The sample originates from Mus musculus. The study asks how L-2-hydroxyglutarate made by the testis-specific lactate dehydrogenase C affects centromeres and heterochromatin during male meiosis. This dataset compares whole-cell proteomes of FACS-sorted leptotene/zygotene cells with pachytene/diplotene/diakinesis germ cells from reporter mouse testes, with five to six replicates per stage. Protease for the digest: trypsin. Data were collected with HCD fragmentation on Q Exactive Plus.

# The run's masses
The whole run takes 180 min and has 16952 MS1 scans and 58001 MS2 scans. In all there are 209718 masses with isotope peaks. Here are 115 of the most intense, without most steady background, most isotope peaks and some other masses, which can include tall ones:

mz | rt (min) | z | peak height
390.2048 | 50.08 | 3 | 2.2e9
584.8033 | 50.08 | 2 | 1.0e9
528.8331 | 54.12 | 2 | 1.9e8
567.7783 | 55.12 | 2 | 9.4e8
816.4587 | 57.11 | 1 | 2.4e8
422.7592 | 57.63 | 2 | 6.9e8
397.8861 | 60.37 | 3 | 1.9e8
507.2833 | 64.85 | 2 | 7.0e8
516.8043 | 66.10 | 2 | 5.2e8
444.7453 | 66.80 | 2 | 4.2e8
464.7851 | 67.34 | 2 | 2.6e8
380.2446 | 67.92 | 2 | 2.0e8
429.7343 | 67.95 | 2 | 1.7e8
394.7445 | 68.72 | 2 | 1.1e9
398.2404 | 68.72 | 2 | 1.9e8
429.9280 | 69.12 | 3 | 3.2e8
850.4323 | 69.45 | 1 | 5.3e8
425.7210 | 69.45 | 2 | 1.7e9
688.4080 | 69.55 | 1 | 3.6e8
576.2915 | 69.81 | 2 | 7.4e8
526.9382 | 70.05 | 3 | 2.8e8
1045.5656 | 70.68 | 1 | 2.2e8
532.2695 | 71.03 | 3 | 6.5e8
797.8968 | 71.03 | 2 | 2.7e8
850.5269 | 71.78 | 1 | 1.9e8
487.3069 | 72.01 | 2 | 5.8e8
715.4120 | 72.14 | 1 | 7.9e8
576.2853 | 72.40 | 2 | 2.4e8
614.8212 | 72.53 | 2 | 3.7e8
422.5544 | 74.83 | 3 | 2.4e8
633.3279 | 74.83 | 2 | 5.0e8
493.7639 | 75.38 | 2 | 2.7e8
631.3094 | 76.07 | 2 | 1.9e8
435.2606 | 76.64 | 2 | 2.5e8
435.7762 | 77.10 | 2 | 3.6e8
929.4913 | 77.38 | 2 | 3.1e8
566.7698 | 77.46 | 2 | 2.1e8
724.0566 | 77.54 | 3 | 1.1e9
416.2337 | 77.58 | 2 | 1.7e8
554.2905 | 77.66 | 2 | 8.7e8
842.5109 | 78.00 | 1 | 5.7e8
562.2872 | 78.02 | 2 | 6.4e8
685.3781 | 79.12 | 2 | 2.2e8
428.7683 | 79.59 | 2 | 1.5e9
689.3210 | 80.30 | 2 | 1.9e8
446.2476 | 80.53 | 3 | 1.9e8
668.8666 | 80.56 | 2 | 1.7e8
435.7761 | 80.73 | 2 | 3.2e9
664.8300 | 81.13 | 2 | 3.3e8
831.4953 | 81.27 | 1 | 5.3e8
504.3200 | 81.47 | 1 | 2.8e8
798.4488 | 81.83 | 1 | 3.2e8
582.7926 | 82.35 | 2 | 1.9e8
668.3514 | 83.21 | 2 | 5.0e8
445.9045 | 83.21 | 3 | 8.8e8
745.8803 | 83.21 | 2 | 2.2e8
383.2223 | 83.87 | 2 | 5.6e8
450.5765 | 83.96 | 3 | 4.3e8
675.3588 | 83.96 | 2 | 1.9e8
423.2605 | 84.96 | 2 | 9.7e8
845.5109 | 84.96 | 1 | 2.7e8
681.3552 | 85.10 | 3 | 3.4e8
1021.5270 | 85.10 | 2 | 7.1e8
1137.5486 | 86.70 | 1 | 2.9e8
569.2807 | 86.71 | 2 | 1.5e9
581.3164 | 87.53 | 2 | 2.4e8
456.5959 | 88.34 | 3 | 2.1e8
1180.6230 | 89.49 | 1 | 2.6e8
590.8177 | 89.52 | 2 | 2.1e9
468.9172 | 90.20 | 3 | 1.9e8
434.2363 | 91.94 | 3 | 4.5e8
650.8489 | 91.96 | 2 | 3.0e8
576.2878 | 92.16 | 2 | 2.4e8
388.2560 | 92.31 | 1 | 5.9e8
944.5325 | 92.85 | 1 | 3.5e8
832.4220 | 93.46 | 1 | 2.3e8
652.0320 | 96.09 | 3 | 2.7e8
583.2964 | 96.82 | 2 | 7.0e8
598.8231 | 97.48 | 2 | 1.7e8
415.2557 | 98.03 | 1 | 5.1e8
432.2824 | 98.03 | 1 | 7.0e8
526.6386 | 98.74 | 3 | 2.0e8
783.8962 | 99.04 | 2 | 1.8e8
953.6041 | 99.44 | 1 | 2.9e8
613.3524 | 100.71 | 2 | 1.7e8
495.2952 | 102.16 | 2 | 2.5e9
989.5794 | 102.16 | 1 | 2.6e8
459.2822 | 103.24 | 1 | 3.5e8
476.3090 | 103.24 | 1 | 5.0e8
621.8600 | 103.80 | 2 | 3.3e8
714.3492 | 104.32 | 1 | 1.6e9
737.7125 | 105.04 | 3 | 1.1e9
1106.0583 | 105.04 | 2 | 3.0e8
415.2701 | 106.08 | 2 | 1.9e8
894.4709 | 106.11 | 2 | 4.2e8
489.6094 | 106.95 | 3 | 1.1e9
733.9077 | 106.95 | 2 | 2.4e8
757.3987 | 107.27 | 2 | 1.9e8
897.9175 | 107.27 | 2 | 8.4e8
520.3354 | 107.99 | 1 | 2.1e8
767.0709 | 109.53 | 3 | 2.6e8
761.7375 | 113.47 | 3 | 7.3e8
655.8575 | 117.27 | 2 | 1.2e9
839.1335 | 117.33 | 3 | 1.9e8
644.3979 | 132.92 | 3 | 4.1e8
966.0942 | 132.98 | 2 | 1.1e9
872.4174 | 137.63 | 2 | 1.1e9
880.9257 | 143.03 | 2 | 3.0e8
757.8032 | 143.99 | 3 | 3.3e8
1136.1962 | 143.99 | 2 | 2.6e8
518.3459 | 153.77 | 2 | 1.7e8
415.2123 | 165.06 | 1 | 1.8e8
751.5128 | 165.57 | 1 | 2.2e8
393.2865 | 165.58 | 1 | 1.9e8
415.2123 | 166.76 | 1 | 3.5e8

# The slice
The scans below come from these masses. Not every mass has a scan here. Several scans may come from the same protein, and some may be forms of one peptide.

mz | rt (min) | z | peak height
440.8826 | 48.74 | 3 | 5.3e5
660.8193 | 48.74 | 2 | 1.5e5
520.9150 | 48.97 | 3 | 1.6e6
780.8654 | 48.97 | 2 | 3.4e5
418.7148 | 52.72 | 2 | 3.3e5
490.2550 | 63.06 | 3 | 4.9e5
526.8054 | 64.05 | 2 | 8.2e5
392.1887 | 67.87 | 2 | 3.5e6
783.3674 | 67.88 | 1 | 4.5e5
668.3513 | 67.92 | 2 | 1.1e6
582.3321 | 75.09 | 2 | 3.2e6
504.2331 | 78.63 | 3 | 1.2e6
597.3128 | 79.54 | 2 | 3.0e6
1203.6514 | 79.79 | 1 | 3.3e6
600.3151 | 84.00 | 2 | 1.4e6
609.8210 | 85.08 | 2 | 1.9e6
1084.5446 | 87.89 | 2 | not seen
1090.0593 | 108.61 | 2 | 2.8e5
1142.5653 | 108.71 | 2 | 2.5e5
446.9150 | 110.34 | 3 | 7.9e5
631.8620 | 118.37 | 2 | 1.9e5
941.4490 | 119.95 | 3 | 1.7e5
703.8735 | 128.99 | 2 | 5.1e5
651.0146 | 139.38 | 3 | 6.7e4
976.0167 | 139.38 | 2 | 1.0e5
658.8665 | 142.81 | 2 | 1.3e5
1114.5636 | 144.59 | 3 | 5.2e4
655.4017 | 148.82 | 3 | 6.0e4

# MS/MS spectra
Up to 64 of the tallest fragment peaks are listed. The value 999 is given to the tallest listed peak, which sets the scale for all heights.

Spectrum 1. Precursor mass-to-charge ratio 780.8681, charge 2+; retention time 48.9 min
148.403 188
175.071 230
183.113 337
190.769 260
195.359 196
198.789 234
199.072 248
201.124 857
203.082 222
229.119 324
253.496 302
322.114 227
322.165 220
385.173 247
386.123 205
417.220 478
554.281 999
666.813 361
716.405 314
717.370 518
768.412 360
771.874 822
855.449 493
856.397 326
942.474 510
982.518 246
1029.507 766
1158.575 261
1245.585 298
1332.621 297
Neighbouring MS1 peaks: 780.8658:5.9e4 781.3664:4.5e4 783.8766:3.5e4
Matched peaks: 417.220 [y3]; 554.281 [y4]; 768.412 [y6]; 855.449 [y7]; 942.474 [y8]; 1029.507 [y9]; 1245.585 [y11]; 1332.621 [y12]; 666.813 [y12²⁺]; 229.119 [b2]; 385.173 [b4-H2O]; 201.124 [a2]; 175.071 [int(SS)]
Sequence: EVSSESSSTLHNQR
Estimated probability: 0.99

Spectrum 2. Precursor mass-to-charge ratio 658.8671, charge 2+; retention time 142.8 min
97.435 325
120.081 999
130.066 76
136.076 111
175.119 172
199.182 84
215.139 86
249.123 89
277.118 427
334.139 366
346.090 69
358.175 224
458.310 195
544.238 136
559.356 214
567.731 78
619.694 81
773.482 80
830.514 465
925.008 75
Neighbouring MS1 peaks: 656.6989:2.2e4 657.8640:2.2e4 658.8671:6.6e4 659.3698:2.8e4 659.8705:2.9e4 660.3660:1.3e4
Matched peaks: 175.119 [y1]; 458.310 [y4]; 559.356 [y5]; 773.482 [y7]; 830.514 [y8]; 358.175 [b3]; 544.238 [b5]; 215.139 [int(LT)]; 249.123 [int(FE-CO)]; 277.118 [int(FE)]; 334.139 [int(FEG)]; 120.081 [Imm-F]
Sequence: (pyro)-QVFEGLTTGLLR
Estimated probability: 0.99

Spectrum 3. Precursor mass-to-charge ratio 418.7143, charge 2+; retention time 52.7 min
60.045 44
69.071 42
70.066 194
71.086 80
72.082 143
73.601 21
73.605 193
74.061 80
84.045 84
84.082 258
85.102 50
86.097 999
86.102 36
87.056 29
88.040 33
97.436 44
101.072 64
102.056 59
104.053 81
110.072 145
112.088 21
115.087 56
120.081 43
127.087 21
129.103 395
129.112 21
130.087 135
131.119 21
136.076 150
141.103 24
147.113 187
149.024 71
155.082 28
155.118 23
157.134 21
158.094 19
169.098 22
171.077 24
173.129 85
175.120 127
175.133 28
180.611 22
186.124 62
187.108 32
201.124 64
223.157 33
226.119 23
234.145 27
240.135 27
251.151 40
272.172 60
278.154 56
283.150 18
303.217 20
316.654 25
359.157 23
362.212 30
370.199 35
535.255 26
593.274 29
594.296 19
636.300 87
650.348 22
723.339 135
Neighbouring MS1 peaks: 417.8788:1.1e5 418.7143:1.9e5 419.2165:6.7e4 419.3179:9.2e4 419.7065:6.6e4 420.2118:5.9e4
Matched peaks: 147.113 [y1]; 278.154 [y2]; 535.255 [y4]; 636.300 [y5]; 723.339 [y6]; 201.124 [b2]; 129.103 [y1-H2O]; 130.087 [y1-NH3]; 173.129 [a2]; 359.157 [int(TQE)]; 60.045 [Imm-S]; 74.061 [Imm-T]; 84.045 [Imm-E-H2O]; 84.082 [Imm-K-NH3]; 86.097 [Imm-L/I]; 101.072 [Imm-Q]; 102.056 [Imm-E]; 104.053 [Imm-M]
Sequence: ISTQEMK
Estimated probability: 0.98

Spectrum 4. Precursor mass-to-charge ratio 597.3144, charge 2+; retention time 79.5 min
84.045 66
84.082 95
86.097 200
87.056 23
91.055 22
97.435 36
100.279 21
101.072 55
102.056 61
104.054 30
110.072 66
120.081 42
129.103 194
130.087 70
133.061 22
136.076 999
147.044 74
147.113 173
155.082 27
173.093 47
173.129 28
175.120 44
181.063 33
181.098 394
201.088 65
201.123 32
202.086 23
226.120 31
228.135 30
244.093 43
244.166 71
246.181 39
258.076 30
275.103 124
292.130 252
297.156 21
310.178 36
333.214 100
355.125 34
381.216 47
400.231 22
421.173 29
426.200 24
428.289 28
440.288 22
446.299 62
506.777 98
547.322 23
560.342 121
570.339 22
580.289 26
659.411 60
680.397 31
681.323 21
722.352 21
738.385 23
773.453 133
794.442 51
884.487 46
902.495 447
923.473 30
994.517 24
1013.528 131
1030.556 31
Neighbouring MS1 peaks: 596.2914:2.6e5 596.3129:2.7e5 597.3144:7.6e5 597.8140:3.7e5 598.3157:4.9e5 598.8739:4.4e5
Matched peaks: 147.113 [y1]; 246.181 [y2]; 333.214 [y3]; 446.299 [y4]; 560.342 [y5]; 659.411 [y6]; 773.453 [y7]; 902.495 [y8]; 1030.556 [y9]; 292.130 [b2]; 421.173 [b3]; 129.103 [y1-H2O]; 130.087 [y1-NH3]; 428.289 [y4-H2O]; 884.487 [y8-H2O]; 1013.528 [y9-NH3]; 506.777 [y9-H2O²⁺]; 275.103 [b2-NH3]; 173.129 [int(LS-CO)]; 201.123 [int(LS)]; 228.135 [int(NL)]; 244.093 [int(EN)]; 84.045 [Imm-E-H2O]; 84.082 [Imm-K-NH3]; 86.097 [Imm-L/I]; 87.056 [Imm-N]; 101.072 [Imm-Q]; 102.056 [Imm-E]; 136.076 [Imm-Y]
Sequence: YQENVNLSVK
Estimated probability: 0.99

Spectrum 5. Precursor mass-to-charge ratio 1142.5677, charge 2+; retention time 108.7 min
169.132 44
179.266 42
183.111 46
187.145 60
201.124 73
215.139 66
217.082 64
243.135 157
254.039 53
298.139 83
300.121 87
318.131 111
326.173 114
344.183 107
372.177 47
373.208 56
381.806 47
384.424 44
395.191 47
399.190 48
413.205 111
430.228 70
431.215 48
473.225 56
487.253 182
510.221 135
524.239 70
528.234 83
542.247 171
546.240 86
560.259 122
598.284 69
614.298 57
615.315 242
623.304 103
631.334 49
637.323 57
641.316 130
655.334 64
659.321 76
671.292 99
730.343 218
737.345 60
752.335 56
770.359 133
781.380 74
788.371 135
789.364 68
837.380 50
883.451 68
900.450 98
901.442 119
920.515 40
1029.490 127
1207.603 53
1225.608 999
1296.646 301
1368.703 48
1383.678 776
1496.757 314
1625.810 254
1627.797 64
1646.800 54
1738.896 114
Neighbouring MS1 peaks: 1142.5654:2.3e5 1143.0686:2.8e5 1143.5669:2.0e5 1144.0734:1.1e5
Matched peaks: 373.208 [y3]; 430.228 [y4]; 487.253 [y5]; 615.315 [y6]; 730.343 [y7]; 900.450 [y9]; 1029.490 [y10]; 1225.608 [y12]; 1296.646 [y13]; 1383.678 [y14]; 1496.757 [y15]; 1625.810 [y16]; 1738.896 [y17]; 546.240 [b5]; 659.321 [b6]; 788.371 [b7]; 901.442 [b8]; 413.205 [y4-NH3]; 598.284 [y6-NH3]; 1207.603 [y12-H2O]; 298.139 [b3-H2O]; 528.234 [b5-H2O]; 641.316 [b6-H2O]; 770.359 [b7-H2O]; 883.451 [b8-H2O]; 201.124 [a2]; 631.334 [a6]; 187.145 [int(TL-CO)]; 215.139 [int(TL)]; 217.082 [int(SE)]; 243.135 [int(LE)]; 300.121 [int(SET-H2O)]; 318.131 [int(SET)]; 326.173 [int(PVE)]; 344.183 [int(ETL)]; 431.215 [int(SETL)]; 473.225 [int(ETLE)]
Sequence: EVSETLEISAPVEAVDQGGPEK
Estimated probability: 0.99

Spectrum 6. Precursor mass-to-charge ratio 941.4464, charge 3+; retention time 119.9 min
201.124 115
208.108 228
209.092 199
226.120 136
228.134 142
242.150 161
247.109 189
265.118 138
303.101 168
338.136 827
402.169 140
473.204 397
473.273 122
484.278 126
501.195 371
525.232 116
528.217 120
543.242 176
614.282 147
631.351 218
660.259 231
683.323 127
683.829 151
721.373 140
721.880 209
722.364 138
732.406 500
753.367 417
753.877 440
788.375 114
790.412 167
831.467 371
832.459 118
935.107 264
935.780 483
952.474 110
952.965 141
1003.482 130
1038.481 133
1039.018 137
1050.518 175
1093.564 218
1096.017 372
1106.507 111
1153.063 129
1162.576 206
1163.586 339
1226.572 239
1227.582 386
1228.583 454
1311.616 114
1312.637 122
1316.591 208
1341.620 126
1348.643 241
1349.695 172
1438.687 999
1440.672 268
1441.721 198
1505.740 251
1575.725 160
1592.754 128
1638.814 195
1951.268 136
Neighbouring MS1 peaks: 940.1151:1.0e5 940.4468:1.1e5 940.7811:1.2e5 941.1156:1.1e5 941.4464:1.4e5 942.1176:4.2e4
Matched peaks: 631.351 [y6]; 732.406 [y7]; 831.467 [y8]; 1093.564 [y10]; 1311.616 [y12]; 1505.740 [y14]; 753.367 [y14²⁺]; 543.242 [b6]; 721.373 [y14-CH4SO²⁺]; 525.232 [b6-H2O]; 935.107 [precursor-NH3³⁺]; 721.880 [y14-CH4SO²⁺ M+1]
Sequence: GDGAELIWDKDDPPAM(ox)DFVTSAANLR with an M+2 precursor
Estimated probability: 0.90

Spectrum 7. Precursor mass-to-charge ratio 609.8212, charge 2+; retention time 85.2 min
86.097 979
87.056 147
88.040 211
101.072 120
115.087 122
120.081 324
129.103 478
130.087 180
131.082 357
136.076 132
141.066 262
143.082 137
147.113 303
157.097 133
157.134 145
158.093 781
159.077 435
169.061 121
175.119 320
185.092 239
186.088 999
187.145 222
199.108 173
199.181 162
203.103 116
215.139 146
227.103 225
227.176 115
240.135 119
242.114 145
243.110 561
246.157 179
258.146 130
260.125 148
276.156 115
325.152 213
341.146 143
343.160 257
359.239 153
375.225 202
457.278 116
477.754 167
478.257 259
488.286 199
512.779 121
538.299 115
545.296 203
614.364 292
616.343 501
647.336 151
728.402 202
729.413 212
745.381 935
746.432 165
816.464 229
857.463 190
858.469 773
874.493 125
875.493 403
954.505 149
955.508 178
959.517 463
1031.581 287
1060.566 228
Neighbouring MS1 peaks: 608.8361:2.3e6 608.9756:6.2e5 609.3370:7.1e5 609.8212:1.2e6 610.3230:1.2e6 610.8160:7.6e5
Matched peaks: 175.119 [y1]; 246.157 [y2]; 359.239 [y3]; 488.286 [y4]; 616.343 [y5]; 745.381 [y6]; 858.469 [y7]; 959.517 [y8]; 1060.566 [y9]; 159.077 [b2]; 260.125 [b3]; 158.093 [y1-NH3]; 141.066 [b2-H2O]; 242.114 [b3-H2O]; 343.160 [b4-H2O]; 131.082 [a2]; 185.092 [int(TT-H2O)]; 187.145 [int(TL-CO)]; 203.103 [int(TT)]; 215.139 [int(TL)]; 86.097 [Imm-L/I]; 101.072 [Imm-Q]
Sequence: SATTLEQEIAR
Estimated probability: 0.99

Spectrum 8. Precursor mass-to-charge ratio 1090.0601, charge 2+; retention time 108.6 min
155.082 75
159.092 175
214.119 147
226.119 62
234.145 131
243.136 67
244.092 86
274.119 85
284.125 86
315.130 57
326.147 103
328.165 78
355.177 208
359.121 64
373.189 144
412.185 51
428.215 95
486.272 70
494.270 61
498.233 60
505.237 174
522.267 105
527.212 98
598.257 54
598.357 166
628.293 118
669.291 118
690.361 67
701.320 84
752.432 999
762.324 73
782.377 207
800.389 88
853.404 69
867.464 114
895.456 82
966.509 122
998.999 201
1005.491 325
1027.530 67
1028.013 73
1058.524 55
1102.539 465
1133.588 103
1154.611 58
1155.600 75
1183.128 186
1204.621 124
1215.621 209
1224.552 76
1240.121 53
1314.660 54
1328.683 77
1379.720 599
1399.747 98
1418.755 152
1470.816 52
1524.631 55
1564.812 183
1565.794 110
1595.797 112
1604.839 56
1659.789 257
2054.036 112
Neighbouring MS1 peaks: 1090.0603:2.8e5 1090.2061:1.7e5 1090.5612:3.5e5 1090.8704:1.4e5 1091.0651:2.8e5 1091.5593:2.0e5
Matched peaks: 234.145 [y2]; 598.357 [y6]; 752.432 [y8]; 867.464 [y9]; 1154.611 [y12]; 1379.720 [y14]; 690.361 [y14²⁺]; 1564.812 [y16]; 373.189 [b3]; 486.272 [b4]; 800.389 [b7]; 895.456 [y18-NH3²⁺]; 355.177 [b3-H2O]; 782.377 [b7-H2O]; 315.130 [int(EGQ)]; 412.185 [int(EGQP)]; 428.215 [int(LEGQ)]; 628.293 [int(PQSTVD)]; 159.092 [Imm-W]
Sequence: VSWLEGQPQSTVDPGPPGLSK
Estimated probability: 0.99

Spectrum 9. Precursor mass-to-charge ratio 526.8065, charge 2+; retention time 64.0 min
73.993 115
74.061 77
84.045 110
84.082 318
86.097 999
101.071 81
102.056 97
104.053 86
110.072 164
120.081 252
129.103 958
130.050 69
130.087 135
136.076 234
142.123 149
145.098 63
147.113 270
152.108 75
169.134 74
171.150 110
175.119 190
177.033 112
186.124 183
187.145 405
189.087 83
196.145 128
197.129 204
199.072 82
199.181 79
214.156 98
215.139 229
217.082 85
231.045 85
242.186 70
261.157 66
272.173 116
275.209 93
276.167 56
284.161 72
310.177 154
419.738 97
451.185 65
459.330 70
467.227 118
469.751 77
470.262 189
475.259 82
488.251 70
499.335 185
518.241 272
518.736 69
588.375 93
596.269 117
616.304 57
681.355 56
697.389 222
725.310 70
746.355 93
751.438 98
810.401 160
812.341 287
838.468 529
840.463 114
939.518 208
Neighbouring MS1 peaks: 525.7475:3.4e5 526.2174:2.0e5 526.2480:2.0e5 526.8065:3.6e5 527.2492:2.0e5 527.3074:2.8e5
Matched peaks: 147.113 [y1]; 275.209 [y2]; 459.330 [y4]; 588.375 [y5]; 751.438 [y6]; 838.468 [y7]; 419.738 [y7²⁺]; 939.518 [y8]; 470.262 [y8²⁺]; 215.139 [b2]; 129.103 [y1-H2O]; 130.087 [y1-NH3]; 197.129 [b2-H2O]; 284.161 [b3-H2O]; 187.145 [a2]; 451.185 [int(SYEA)]; 74.061 [Imm-T]; 84.045 [Imm-E-H2O]; 84.082 [Imm-K-NH3]; 86.097 [Imm-L/I]; 102.056 [Imm-E]; 136.076 [Imm-Y]
Sequence: LTSYEALKK
Estimated probability: 0.99

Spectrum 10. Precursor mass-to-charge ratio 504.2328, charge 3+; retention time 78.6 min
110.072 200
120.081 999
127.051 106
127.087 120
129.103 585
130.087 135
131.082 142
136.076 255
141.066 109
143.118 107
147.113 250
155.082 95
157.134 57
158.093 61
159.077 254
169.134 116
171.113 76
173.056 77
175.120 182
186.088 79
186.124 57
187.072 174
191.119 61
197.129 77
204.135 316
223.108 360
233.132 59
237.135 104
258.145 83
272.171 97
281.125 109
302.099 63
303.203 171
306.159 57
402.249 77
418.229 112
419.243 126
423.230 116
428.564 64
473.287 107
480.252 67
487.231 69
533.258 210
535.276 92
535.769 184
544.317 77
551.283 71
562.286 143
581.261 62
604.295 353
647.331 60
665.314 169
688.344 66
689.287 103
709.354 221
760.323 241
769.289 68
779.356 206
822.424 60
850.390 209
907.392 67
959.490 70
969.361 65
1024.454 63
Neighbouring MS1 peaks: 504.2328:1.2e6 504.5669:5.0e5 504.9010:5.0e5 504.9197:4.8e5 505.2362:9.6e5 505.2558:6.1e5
Matched peaks: 147.113 [y1]; 204.135 [y2]; 303.203 [y3]; 418.229 [y4]; 533.258 [y5]; 604.295 [y6]; 1024.454 [y10]; 581.261 [y11²⁺]; 487.231 [b4]; 689.287 [b6]; 760.323 [b7]; 907.392 [b8]; 129.103 [y1-H2O]; 130.087 [y1-NH3]; 186.124 [y2-H2O]; 223.108 [a2]; 159.077 [int(DA-CO)]; 187.072 [int(DA)]; 237.135 [int(VH)]; 302.099 [int(ADD)]; 110.072 [Imm-H]; 120.081 [Imm-F]; 136.076 [Imm-Y]
Sequence: SYVHSDAFADDVGK
Estimated probability: 0.99

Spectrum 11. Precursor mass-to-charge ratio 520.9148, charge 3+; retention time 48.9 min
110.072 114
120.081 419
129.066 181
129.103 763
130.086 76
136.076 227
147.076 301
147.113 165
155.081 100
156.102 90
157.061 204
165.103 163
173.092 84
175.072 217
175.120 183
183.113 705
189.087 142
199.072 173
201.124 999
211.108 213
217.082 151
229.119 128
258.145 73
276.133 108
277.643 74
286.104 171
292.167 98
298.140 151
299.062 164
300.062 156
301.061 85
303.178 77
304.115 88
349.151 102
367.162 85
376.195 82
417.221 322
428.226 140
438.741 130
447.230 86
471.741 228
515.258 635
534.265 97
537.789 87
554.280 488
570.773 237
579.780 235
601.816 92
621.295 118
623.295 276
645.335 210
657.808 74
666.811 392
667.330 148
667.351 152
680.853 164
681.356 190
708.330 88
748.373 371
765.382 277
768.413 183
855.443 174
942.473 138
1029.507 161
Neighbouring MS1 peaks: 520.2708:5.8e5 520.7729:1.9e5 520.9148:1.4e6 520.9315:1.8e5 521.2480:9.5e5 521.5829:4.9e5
Same neutral mass as scan 1, at another charge and at about the same time. The peaks in common include scan 1's b2, y3, y4, y6, y7, y8, y9 and y12²⁺.
Matched peaks: 175.120 [y1]; 303.178 [y2]; 417.221 [y3]; 554.280 [y4]; 277.643 [y4²⁺]; 768.413 [y6]; 855.443 [y7]; 428.226 [y7²⁺]; 942.473 [y8]; 471.741 [y8²⁺]; 1029.507 [y9]; 515.258 [y9²⁺]; 579.780 [y10²⁺]; 623.295 [y11²⁺]; 666.811 [y12²⁺]; 229.119 [b2]; 376.195 [y6-NH3²⁺]; 570.773 [y10-H2O²⁺]; 657.808 [y12-H2O²⁺]; 211.108 [b2-H2O]; 298.140 [b3-H2O]; 201.124 [a2]; 147.076 [int(SS-CO)]; 157.061 [int(SS-H2O)]; 175.072 [int(SS)]; 189.087 [int(ST)]; 199.072 [int(SE-H2O)]; 217.082 [int(SE)]; 286.104 [int(SSE-H2O)]; 304.115 [int(SSE)]; 110.072 [Imm-H]
Sequence: EVSSESSSTLHNQR
Estimated probability: 0.99

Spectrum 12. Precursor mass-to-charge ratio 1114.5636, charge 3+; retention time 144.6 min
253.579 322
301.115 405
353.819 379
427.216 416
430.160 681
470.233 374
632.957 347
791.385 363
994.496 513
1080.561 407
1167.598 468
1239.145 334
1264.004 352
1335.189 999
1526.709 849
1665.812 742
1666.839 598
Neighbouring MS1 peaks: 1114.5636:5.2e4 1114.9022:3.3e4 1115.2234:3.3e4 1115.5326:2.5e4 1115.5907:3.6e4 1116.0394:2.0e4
Matched peaks: nothing assigned
Sequence: no peptide assigned

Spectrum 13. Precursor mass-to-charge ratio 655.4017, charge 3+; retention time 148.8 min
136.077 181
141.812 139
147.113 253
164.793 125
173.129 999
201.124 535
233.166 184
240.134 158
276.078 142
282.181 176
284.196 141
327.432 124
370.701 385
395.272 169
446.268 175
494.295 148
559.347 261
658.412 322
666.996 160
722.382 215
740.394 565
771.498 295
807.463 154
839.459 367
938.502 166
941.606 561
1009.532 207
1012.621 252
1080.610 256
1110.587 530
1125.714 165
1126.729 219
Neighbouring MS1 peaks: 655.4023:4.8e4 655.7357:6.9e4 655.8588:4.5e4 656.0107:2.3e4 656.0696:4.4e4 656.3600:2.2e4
Matched peaks: 147.113 [y1]; 446.268 [y4]; 559.347 [y5]; 658.412 [y6]; 771.498 [y7]; 941.606 [y9]; 1125.714 [y11]; 282.181 [b3]; 740.394 [b8]; 839.459 [b9]; 1080.610 [b12]; 722.382 [b8-H2O]; 284.196 [int(AVI)]
Sequence: PAIATTNAVIAGLIVLEGLK
Estimated probability: 0.99

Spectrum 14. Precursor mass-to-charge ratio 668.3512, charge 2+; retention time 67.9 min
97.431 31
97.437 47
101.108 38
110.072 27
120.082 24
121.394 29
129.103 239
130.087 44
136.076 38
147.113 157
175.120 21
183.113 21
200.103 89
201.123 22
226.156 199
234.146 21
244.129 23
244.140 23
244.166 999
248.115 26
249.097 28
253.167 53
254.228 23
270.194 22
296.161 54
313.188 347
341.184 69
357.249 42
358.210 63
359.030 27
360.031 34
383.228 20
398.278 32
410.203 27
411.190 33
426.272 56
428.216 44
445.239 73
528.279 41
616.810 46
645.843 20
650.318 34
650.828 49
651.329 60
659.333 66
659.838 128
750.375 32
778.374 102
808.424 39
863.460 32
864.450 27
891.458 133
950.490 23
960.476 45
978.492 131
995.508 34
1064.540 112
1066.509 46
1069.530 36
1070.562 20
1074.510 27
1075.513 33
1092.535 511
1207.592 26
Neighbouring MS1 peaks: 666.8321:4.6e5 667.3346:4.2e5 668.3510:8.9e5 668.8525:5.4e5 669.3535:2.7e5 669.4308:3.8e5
Matched peaks: 147.113 [y1]; 244.166 [y2]; 358.210 [y3]; 445.239 [y4]; 808.424 [y7]; 1066.509 [y9]; 270.194 [b2]; 528.279 [b4]; 778.374 [b6]; 891.458 [b7]; 978.492 [b8]; 1092.535 [b9]; 129.103 [y1-H2O]; 130.087 [y1-NH3]; 226.156 [y2-H2O]; 341.184 [y3-NH3]; 428.216 [y4-NH3]; 253.167 [b2-NH3]; 960.476 [b8-H2O]; 1075.513 [b9-NH3]; 750.375 [a6]; 863.460 [a7]; 950.490 [a8]; 1064.540 [a9]; 659.838 [precursor-NH3²⁺]; 183.113 [int(LS-H2O)]; 201.123 [int(LS)]; 101.108 [Imm-K]; 136.076 [Imm-Y]
Sequence: IREESYLSNPK
Estimated probability: 0.99

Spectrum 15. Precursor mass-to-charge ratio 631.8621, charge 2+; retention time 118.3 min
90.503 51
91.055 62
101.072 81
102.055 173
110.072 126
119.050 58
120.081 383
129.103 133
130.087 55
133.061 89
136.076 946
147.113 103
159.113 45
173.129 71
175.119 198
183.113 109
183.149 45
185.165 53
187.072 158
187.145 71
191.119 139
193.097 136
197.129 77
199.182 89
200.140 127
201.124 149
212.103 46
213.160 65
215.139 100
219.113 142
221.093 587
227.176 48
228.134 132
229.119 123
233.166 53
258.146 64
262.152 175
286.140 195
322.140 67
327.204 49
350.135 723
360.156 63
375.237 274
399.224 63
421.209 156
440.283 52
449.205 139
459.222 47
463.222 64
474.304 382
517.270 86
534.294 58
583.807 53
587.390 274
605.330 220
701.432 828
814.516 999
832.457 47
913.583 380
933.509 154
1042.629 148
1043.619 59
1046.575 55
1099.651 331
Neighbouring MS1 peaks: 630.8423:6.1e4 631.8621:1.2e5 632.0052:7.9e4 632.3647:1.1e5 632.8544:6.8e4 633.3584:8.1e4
Matched peaks: 175.119 [y1]; 262.152 [y2]; 375.237 [y3]; 474.304 [y4]; 587.390 [y5]; 701.432 [y6]; 814.516 [y7]; 913.583 [y8]; 1042.629 [y9]; 1099.651 [y10]; 221.093 [b2]; 350.135 [b3]; 449.205 [b4]; 193.097 [a2]; 322.140 [a3]; 421.209 [a4]; 173.129 [int(LS-CO)]; 183.113 [int(LS-H2O)]; 185.165 [int(VL-CO)]; 187.072 [int(GE)]; 200.140 [int(LN-CO)]; 201.124 [int(LS)]; 213.160 [int(VL)]; 228.134 [int(LN)]; 229.119 [int(EV)]; 286.140 [int(GEV)]; 327.204 [int(VLN)]; 399.224 [int(GEVL)]; 102.055 [Imm-E]; 136.076 [Imm-Y]
Sequence: YGEVLNLVLSR
Estimated probability: 0.99

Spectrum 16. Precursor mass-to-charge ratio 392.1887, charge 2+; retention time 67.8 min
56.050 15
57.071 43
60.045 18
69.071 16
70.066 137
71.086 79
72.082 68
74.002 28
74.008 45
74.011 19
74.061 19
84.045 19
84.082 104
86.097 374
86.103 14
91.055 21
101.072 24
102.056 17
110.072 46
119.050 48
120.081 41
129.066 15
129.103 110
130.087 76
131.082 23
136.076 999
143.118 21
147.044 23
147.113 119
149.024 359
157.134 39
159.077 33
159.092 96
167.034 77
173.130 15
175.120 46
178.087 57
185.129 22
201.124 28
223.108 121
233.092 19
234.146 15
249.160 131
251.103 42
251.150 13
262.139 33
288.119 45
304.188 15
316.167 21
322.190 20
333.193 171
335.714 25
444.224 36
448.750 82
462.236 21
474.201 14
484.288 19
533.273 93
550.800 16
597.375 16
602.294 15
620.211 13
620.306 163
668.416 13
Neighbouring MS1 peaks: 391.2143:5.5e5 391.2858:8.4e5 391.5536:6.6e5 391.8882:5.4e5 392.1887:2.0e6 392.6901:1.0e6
Matched peaks: 175.120 [y1]; 333.193 [y3]; 462.236 [y4]; 533.273 [y5]; 620.306 [y6]; 251.103 [b2]; 316.167 [y3-NH3]; 444.224 [y4-H2O]; 602.294 [y6-H2O]; 233.092 [b2-H2O]; 223.108 [a2]; 60.045 [Imm-S]; 74.061 [Imm-T]; 84.045 [Imm-E-H2O]; 102.056 [Imm-E]; 136.076 [Imm-Y]
Sequence: YSAETGR
Estimated probability: 0.99

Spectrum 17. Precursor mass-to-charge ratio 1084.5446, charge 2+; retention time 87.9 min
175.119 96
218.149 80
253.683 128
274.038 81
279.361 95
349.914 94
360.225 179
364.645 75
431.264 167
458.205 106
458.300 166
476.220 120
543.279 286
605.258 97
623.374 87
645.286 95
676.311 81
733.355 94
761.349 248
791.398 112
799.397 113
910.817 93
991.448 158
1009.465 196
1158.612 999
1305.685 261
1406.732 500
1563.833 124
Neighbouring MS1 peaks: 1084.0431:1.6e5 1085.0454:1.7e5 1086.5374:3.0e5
Matched peaks: 218.149 [y2]; 360.225 [y4]; 431.264 [y5]; 1158.612 [y13]; 1305.685 [y14]; 1406.732 [y15]; 476.220 [b4]; 605.258 [b5]; 761.349 [b7]; 1009.465 [b9]; 458.205 [b4-H2O]; 991.448 [b9-H2O]; 733.355 [a7]
Sequence: SMKEEGVTFPSAGSQTVAAAAK with an M+1 precursor
Estimated probability: 0.90

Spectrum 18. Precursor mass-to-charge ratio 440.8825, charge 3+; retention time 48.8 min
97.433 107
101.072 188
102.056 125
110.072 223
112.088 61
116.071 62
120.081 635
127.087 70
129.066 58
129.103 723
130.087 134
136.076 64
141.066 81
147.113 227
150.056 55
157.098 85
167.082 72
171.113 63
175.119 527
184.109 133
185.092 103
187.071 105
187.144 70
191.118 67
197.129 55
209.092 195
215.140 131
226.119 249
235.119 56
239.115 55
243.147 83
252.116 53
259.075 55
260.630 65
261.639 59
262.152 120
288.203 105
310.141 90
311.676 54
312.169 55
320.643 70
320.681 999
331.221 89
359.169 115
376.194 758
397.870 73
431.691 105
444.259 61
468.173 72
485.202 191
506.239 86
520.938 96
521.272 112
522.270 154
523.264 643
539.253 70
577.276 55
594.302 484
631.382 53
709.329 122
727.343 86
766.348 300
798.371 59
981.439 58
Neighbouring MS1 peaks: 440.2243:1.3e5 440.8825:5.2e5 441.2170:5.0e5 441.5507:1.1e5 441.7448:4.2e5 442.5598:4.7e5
Matched peaks: 175.119 [y1]; 262.152 [y2]; 376.194 [y3]; 523.264 [y4]; 594.302 [y5]; 709.329 [y6]; 766.348 [y7]; 981.439 [y9]; 243.147 [b2]; 727.343 [b7]; 798.371 [b8]; 359.169 [y3-NH3]; 506.239 [y4-NH3]; 577.276 [y5-NH3]; 226.119 [b2-NH3]; 157.098 [int(PS-CO)]; 167.082 [int(PS-H2O)]; 185.092 [int(PS)]; 187.071 [int(DA)]; 485.202 [int(PSQGD)]; 101.072 [Imm-Q]; 112.088 [Imm-R-NH3]; 120.081 [Imm-F]
Sequence: NKPSQGDAFNSR
Estimated probability: 0.98

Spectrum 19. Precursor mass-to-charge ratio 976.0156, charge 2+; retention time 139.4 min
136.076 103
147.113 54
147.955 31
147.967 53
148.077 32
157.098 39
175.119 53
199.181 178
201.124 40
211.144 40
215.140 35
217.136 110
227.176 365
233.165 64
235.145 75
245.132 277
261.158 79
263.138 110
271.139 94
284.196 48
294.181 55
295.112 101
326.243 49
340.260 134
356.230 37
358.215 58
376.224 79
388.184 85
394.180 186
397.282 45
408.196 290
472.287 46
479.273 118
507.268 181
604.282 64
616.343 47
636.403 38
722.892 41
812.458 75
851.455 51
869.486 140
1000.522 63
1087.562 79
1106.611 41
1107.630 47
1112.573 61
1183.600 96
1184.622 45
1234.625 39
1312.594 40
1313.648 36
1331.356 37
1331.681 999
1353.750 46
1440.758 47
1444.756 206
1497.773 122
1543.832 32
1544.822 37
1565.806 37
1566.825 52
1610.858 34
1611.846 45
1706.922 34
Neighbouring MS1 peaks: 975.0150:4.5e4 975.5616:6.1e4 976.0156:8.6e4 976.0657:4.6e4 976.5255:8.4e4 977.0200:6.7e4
Matched peaks: 175.119 [y1]; 472.287 [y4]; 616.343 [y6]; 812.458 [y8]; 869.486 [y9]; 1000.522 [y10]; 1087.562 [y11]; 1234.625 [y12]; 1331.681 [y13]; 1444.756 [y14]; 722.892 [y14²⁺]; 1543.832 [y15]; 1706.922 [y16]; 245.132 [b2]; 408.196 [b3]; 507.268 [b4]; 358.215 [y3-NH3]; 1313.648 [y13-H2O]; 217.136 [a2]; 479.273 [a4]; 157.098 [int(VG)]; 201.124 [int(LS)]; 211.144 [int(LP)]; 235.145 [int(YV-CO)]; 263.138 [int(YV)]; 295.112 [int(MY)]; 376.224 [int(YVL)]; 394.180 [int(MYV)]; 136.076 [Imm-Y]
Sequence: IMYVLPFSMGPVGSPLSR
Estimated probability: 0.99

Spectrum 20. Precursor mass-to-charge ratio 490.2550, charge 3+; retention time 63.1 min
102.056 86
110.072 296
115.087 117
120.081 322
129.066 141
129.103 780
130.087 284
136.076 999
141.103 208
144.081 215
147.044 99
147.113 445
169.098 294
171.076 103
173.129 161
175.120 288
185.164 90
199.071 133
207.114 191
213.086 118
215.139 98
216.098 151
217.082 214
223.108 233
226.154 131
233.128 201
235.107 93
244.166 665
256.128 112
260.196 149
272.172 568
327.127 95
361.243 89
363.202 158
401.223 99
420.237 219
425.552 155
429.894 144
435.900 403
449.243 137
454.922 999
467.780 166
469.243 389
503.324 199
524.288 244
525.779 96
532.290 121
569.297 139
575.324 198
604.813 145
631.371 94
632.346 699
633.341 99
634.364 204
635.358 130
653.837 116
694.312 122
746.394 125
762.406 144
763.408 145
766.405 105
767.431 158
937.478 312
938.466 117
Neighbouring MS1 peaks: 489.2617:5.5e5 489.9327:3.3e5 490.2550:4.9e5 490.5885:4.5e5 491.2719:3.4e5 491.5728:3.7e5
Matched peaks: 147.113 [y1]; 244.166 [y2]; 363.202 [y6²⁺]; 937.478 [y8]; 469.243 [y8²⁺]; 525.779 [y9²⁺]; 569.297 [y10²⁺]; 604.813 [y11²⁺]; 435.900 [y12³⁺]; 129.103 [y1-H2O]; 130.087 [y1-NH3]; 226.154 [y2-H2O]; 233.128 [a2]; 256.128 [int(PAS)]; 694.312 [int(PDSHKE)]; 102.056 [Imm-E]; 110.072 [Imm-H]; 136.076 [Imm-Y]
Sequence: YPASLPDSHKEPK
Estimated probability: 0.99

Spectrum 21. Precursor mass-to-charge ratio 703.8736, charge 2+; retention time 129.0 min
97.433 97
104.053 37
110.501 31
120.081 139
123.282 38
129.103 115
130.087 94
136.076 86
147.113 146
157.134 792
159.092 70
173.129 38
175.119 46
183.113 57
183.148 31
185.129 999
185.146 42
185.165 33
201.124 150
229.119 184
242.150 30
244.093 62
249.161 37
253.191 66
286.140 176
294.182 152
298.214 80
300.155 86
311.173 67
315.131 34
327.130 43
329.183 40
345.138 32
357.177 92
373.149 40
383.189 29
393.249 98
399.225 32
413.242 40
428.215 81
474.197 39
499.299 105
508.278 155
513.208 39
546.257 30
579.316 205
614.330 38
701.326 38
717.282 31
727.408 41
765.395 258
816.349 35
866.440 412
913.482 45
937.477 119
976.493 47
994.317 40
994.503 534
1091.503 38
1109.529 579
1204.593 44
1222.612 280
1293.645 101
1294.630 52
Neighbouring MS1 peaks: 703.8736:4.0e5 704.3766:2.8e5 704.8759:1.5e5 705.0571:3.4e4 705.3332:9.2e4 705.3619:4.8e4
Matched peaks: 147.113 [y1]; 294.182 [y2]; 393.249 [y3]; 508.278 [y4]; 579.316 [y5]; 765.395 [y6]; 866.440 [y7]; 937.477 [y8]; 994.503 [y9]; 1109.529 [y10]; 1222.612 [y11]; 1293.645 [y12]; 185.129 [b2]; 298.214 [b3]; 413.242 [b4]; 129.103 [y1-H2O]; 130.087 [y1-NH3]; 976.493 [y9-H2O]; 546.257 [y10-H2O²⁺]; 1204.593 [y11-H2O]; 157.134 [a2]; 201.124 [int(LD-CO)]; 229.119 [int(LD)]; 244.093 [int(DGA)]; 286.140 [int(LDG)]; 300.155 [int(ALD)]; 357.177 [int(ALDG)]; 373.149 [int(WAD)]; 474.197 [int(TWAD)]; 120.081 [Imm-F]; 159.092 [Imm-W]
Sequence: LALDGATWADVFK
Estimated probability: 0.99

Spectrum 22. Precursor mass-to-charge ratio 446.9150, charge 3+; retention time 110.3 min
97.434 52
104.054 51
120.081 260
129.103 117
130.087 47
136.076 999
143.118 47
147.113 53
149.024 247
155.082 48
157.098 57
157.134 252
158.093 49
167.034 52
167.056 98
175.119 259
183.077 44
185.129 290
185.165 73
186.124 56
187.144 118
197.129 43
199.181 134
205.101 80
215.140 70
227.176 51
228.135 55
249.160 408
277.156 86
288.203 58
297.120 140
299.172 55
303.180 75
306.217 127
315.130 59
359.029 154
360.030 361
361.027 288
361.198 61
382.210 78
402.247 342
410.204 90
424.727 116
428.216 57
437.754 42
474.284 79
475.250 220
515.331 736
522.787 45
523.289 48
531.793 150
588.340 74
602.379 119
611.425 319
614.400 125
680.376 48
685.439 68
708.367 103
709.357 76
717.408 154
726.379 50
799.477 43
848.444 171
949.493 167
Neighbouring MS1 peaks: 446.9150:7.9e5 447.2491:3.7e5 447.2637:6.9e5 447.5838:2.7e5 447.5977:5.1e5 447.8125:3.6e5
Matched peaks: 175.119 [y1]; 361.198 [y2]; 474.284 [y3]; 602.379 [y4]; 717.408 [y5]; 848.444 [y6]; 424.727 [y6²⁺]; 949.493 [y7]; 475.250 [y7²⁺]; 531.793 [y8²⁺]; 588.340 [y9²⁺]; 277.156 [b2]; 158.093 [y1-NH3]; 522.787 [y8-H2O²⁺]; 249.160 [a2]; 104.054 [Imm-M]; 136.076 [Imm-Y]; 523.289 [y8-H2O²⁺ M+1]
Sequence: YLLTMDKLWR
Estimated probability: 0.99
Probably mixed in: EANLLNAVIVQR (3+), giving 303.180 [y2]; 315.130 [b3]; 402.247 [y3]; 428.216 [b4]; 515.331 [y4]; 614.400 [y5]; 685.439 [y6]; 726.379 [b7]; 799.477 [y7]

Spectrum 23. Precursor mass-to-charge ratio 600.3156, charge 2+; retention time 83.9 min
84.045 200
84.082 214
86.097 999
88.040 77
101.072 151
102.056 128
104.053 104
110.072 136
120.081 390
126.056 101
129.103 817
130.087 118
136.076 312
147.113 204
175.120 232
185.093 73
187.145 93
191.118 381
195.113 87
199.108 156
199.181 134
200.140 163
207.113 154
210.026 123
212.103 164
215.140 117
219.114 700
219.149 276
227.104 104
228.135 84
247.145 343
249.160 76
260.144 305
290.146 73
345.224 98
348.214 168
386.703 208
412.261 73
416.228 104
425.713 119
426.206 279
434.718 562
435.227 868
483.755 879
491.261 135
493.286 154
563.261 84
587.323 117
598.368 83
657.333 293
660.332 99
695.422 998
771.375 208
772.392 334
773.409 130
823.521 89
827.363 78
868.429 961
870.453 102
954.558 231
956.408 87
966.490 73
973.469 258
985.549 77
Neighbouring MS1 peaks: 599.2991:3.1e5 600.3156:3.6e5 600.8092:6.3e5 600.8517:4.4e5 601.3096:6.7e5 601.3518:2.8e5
Matched peaks: 175.120 [y1]; 416.228 [y4]; 657.333 [y7]; 771.375 [y8]; 868.429 [y9]; 434.718 [y9²⁺]; 491.261 [y10²⁺]; 219.114 [b2]; 425.713 [y9-H2O²⁺]; 426.206 [y9-NH3²⁺]; 191.118 [a2]; 86.097 [Imm-L/I]; 120.081 [Imm-F]
Sequence: AFLPNGPSPGSR
Estimated probability: 0.99

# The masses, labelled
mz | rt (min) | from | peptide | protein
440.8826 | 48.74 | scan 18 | NKPSQGDAFNSR | Scaper
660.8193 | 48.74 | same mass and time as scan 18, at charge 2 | NKPSQGDAFNSR | Scaper
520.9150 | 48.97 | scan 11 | EVSSESSSTLHNQR | Haus6
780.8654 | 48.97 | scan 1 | EVSSESSSTLHNQR | Haus6
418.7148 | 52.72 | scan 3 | ISTQEMK | Scaper
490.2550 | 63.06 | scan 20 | YPASLPDSHKEPK | Haus6
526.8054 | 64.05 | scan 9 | LTSYEALKK | Haus6
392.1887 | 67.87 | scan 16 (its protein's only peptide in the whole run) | YSAETGR | Tbata (rests on one peptide)
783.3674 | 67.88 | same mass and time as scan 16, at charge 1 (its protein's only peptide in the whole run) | YSAETGR | Tbata (rests on one peptide)
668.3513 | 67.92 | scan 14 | IREESYLSNPK | Haus6
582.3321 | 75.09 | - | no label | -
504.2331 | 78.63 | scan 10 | SYVHSDAFADDVGK | Haus6
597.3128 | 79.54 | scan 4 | YQENVNLSVK | Haus6
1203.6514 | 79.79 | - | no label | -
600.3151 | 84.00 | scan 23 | AFLPNGPSPGSR | Plbd2
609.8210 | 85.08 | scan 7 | SATTLEQEIAR | Dnajc17
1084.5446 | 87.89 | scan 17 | SMKEEGVTFPSAGSQTVAAAAK with an M+1 precursor | Stam2
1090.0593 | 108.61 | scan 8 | VSWLEGQPQSTVDPGPPGLSK | Dnajc17
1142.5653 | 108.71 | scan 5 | EVSETLEISAPVEAVDQGGPEK | Eif5b
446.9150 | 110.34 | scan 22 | YLLTMDKLWR | Uba2
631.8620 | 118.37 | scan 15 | YGEVLNLVLSR | Dnajc17
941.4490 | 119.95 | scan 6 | GDGAELIWDKDDPPAM(ox)DFVTSAANLR with an M+2 precursor | Uba2
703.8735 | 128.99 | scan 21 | LALDGATWADVFK | Plbd2
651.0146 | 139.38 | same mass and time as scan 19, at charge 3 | IMYVLPFSMGPVGSPLSR | Pck2
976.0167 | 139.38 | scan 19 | IMYVLPFSMGPVGSPLSR | Pck2
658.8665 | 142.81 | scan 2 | (pyro)-QVFEGLTTGLLR | Scaper
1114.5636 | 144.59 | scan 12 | no label | -
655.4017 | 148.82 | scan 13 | PAIATTNAVIAGLIVLEGLK | Uba2

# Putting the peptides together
- Scans 1, 4, 9, 10, 11, 14 and 20: 6 peptides of HAUS augmin-like complex, subunit 6 (Haus6, Q6NV99). These scans cover residues 189-198, 425-437, 617-630, 788-801, 816-824 and 829-839 of its 933 residues.
- Scans 2, 3 and 18: 3 peptides of S phase cyclin A-associated protein in the ER (Scaper, F8VQ70). These scans cover residues 1043-1054 and 1079-1097 of its 1398 residues.
- Scans 6, 13 and 22: 3 peptides of SUMO-activating enzyme subunit 2 (Uba2, Q9Z1F9). These scans cover residues 265-274, 335-360 and 383-402 of its 638 residues.
- Scans 7, 8 and 15: 3 peptides of DnaJ homolog subfamily C member 17 (Dnajc17, Q91WT4). These scans cover residues 120-130, 201-211 and 244-264 of its 303 residues.
- Scans 21 and 23: 2 peptides of Putative phospholipase B-like 2 (Plbd2, Q3TCN2). These scans cover residues 360-372 and 390-401 of its 594 residues.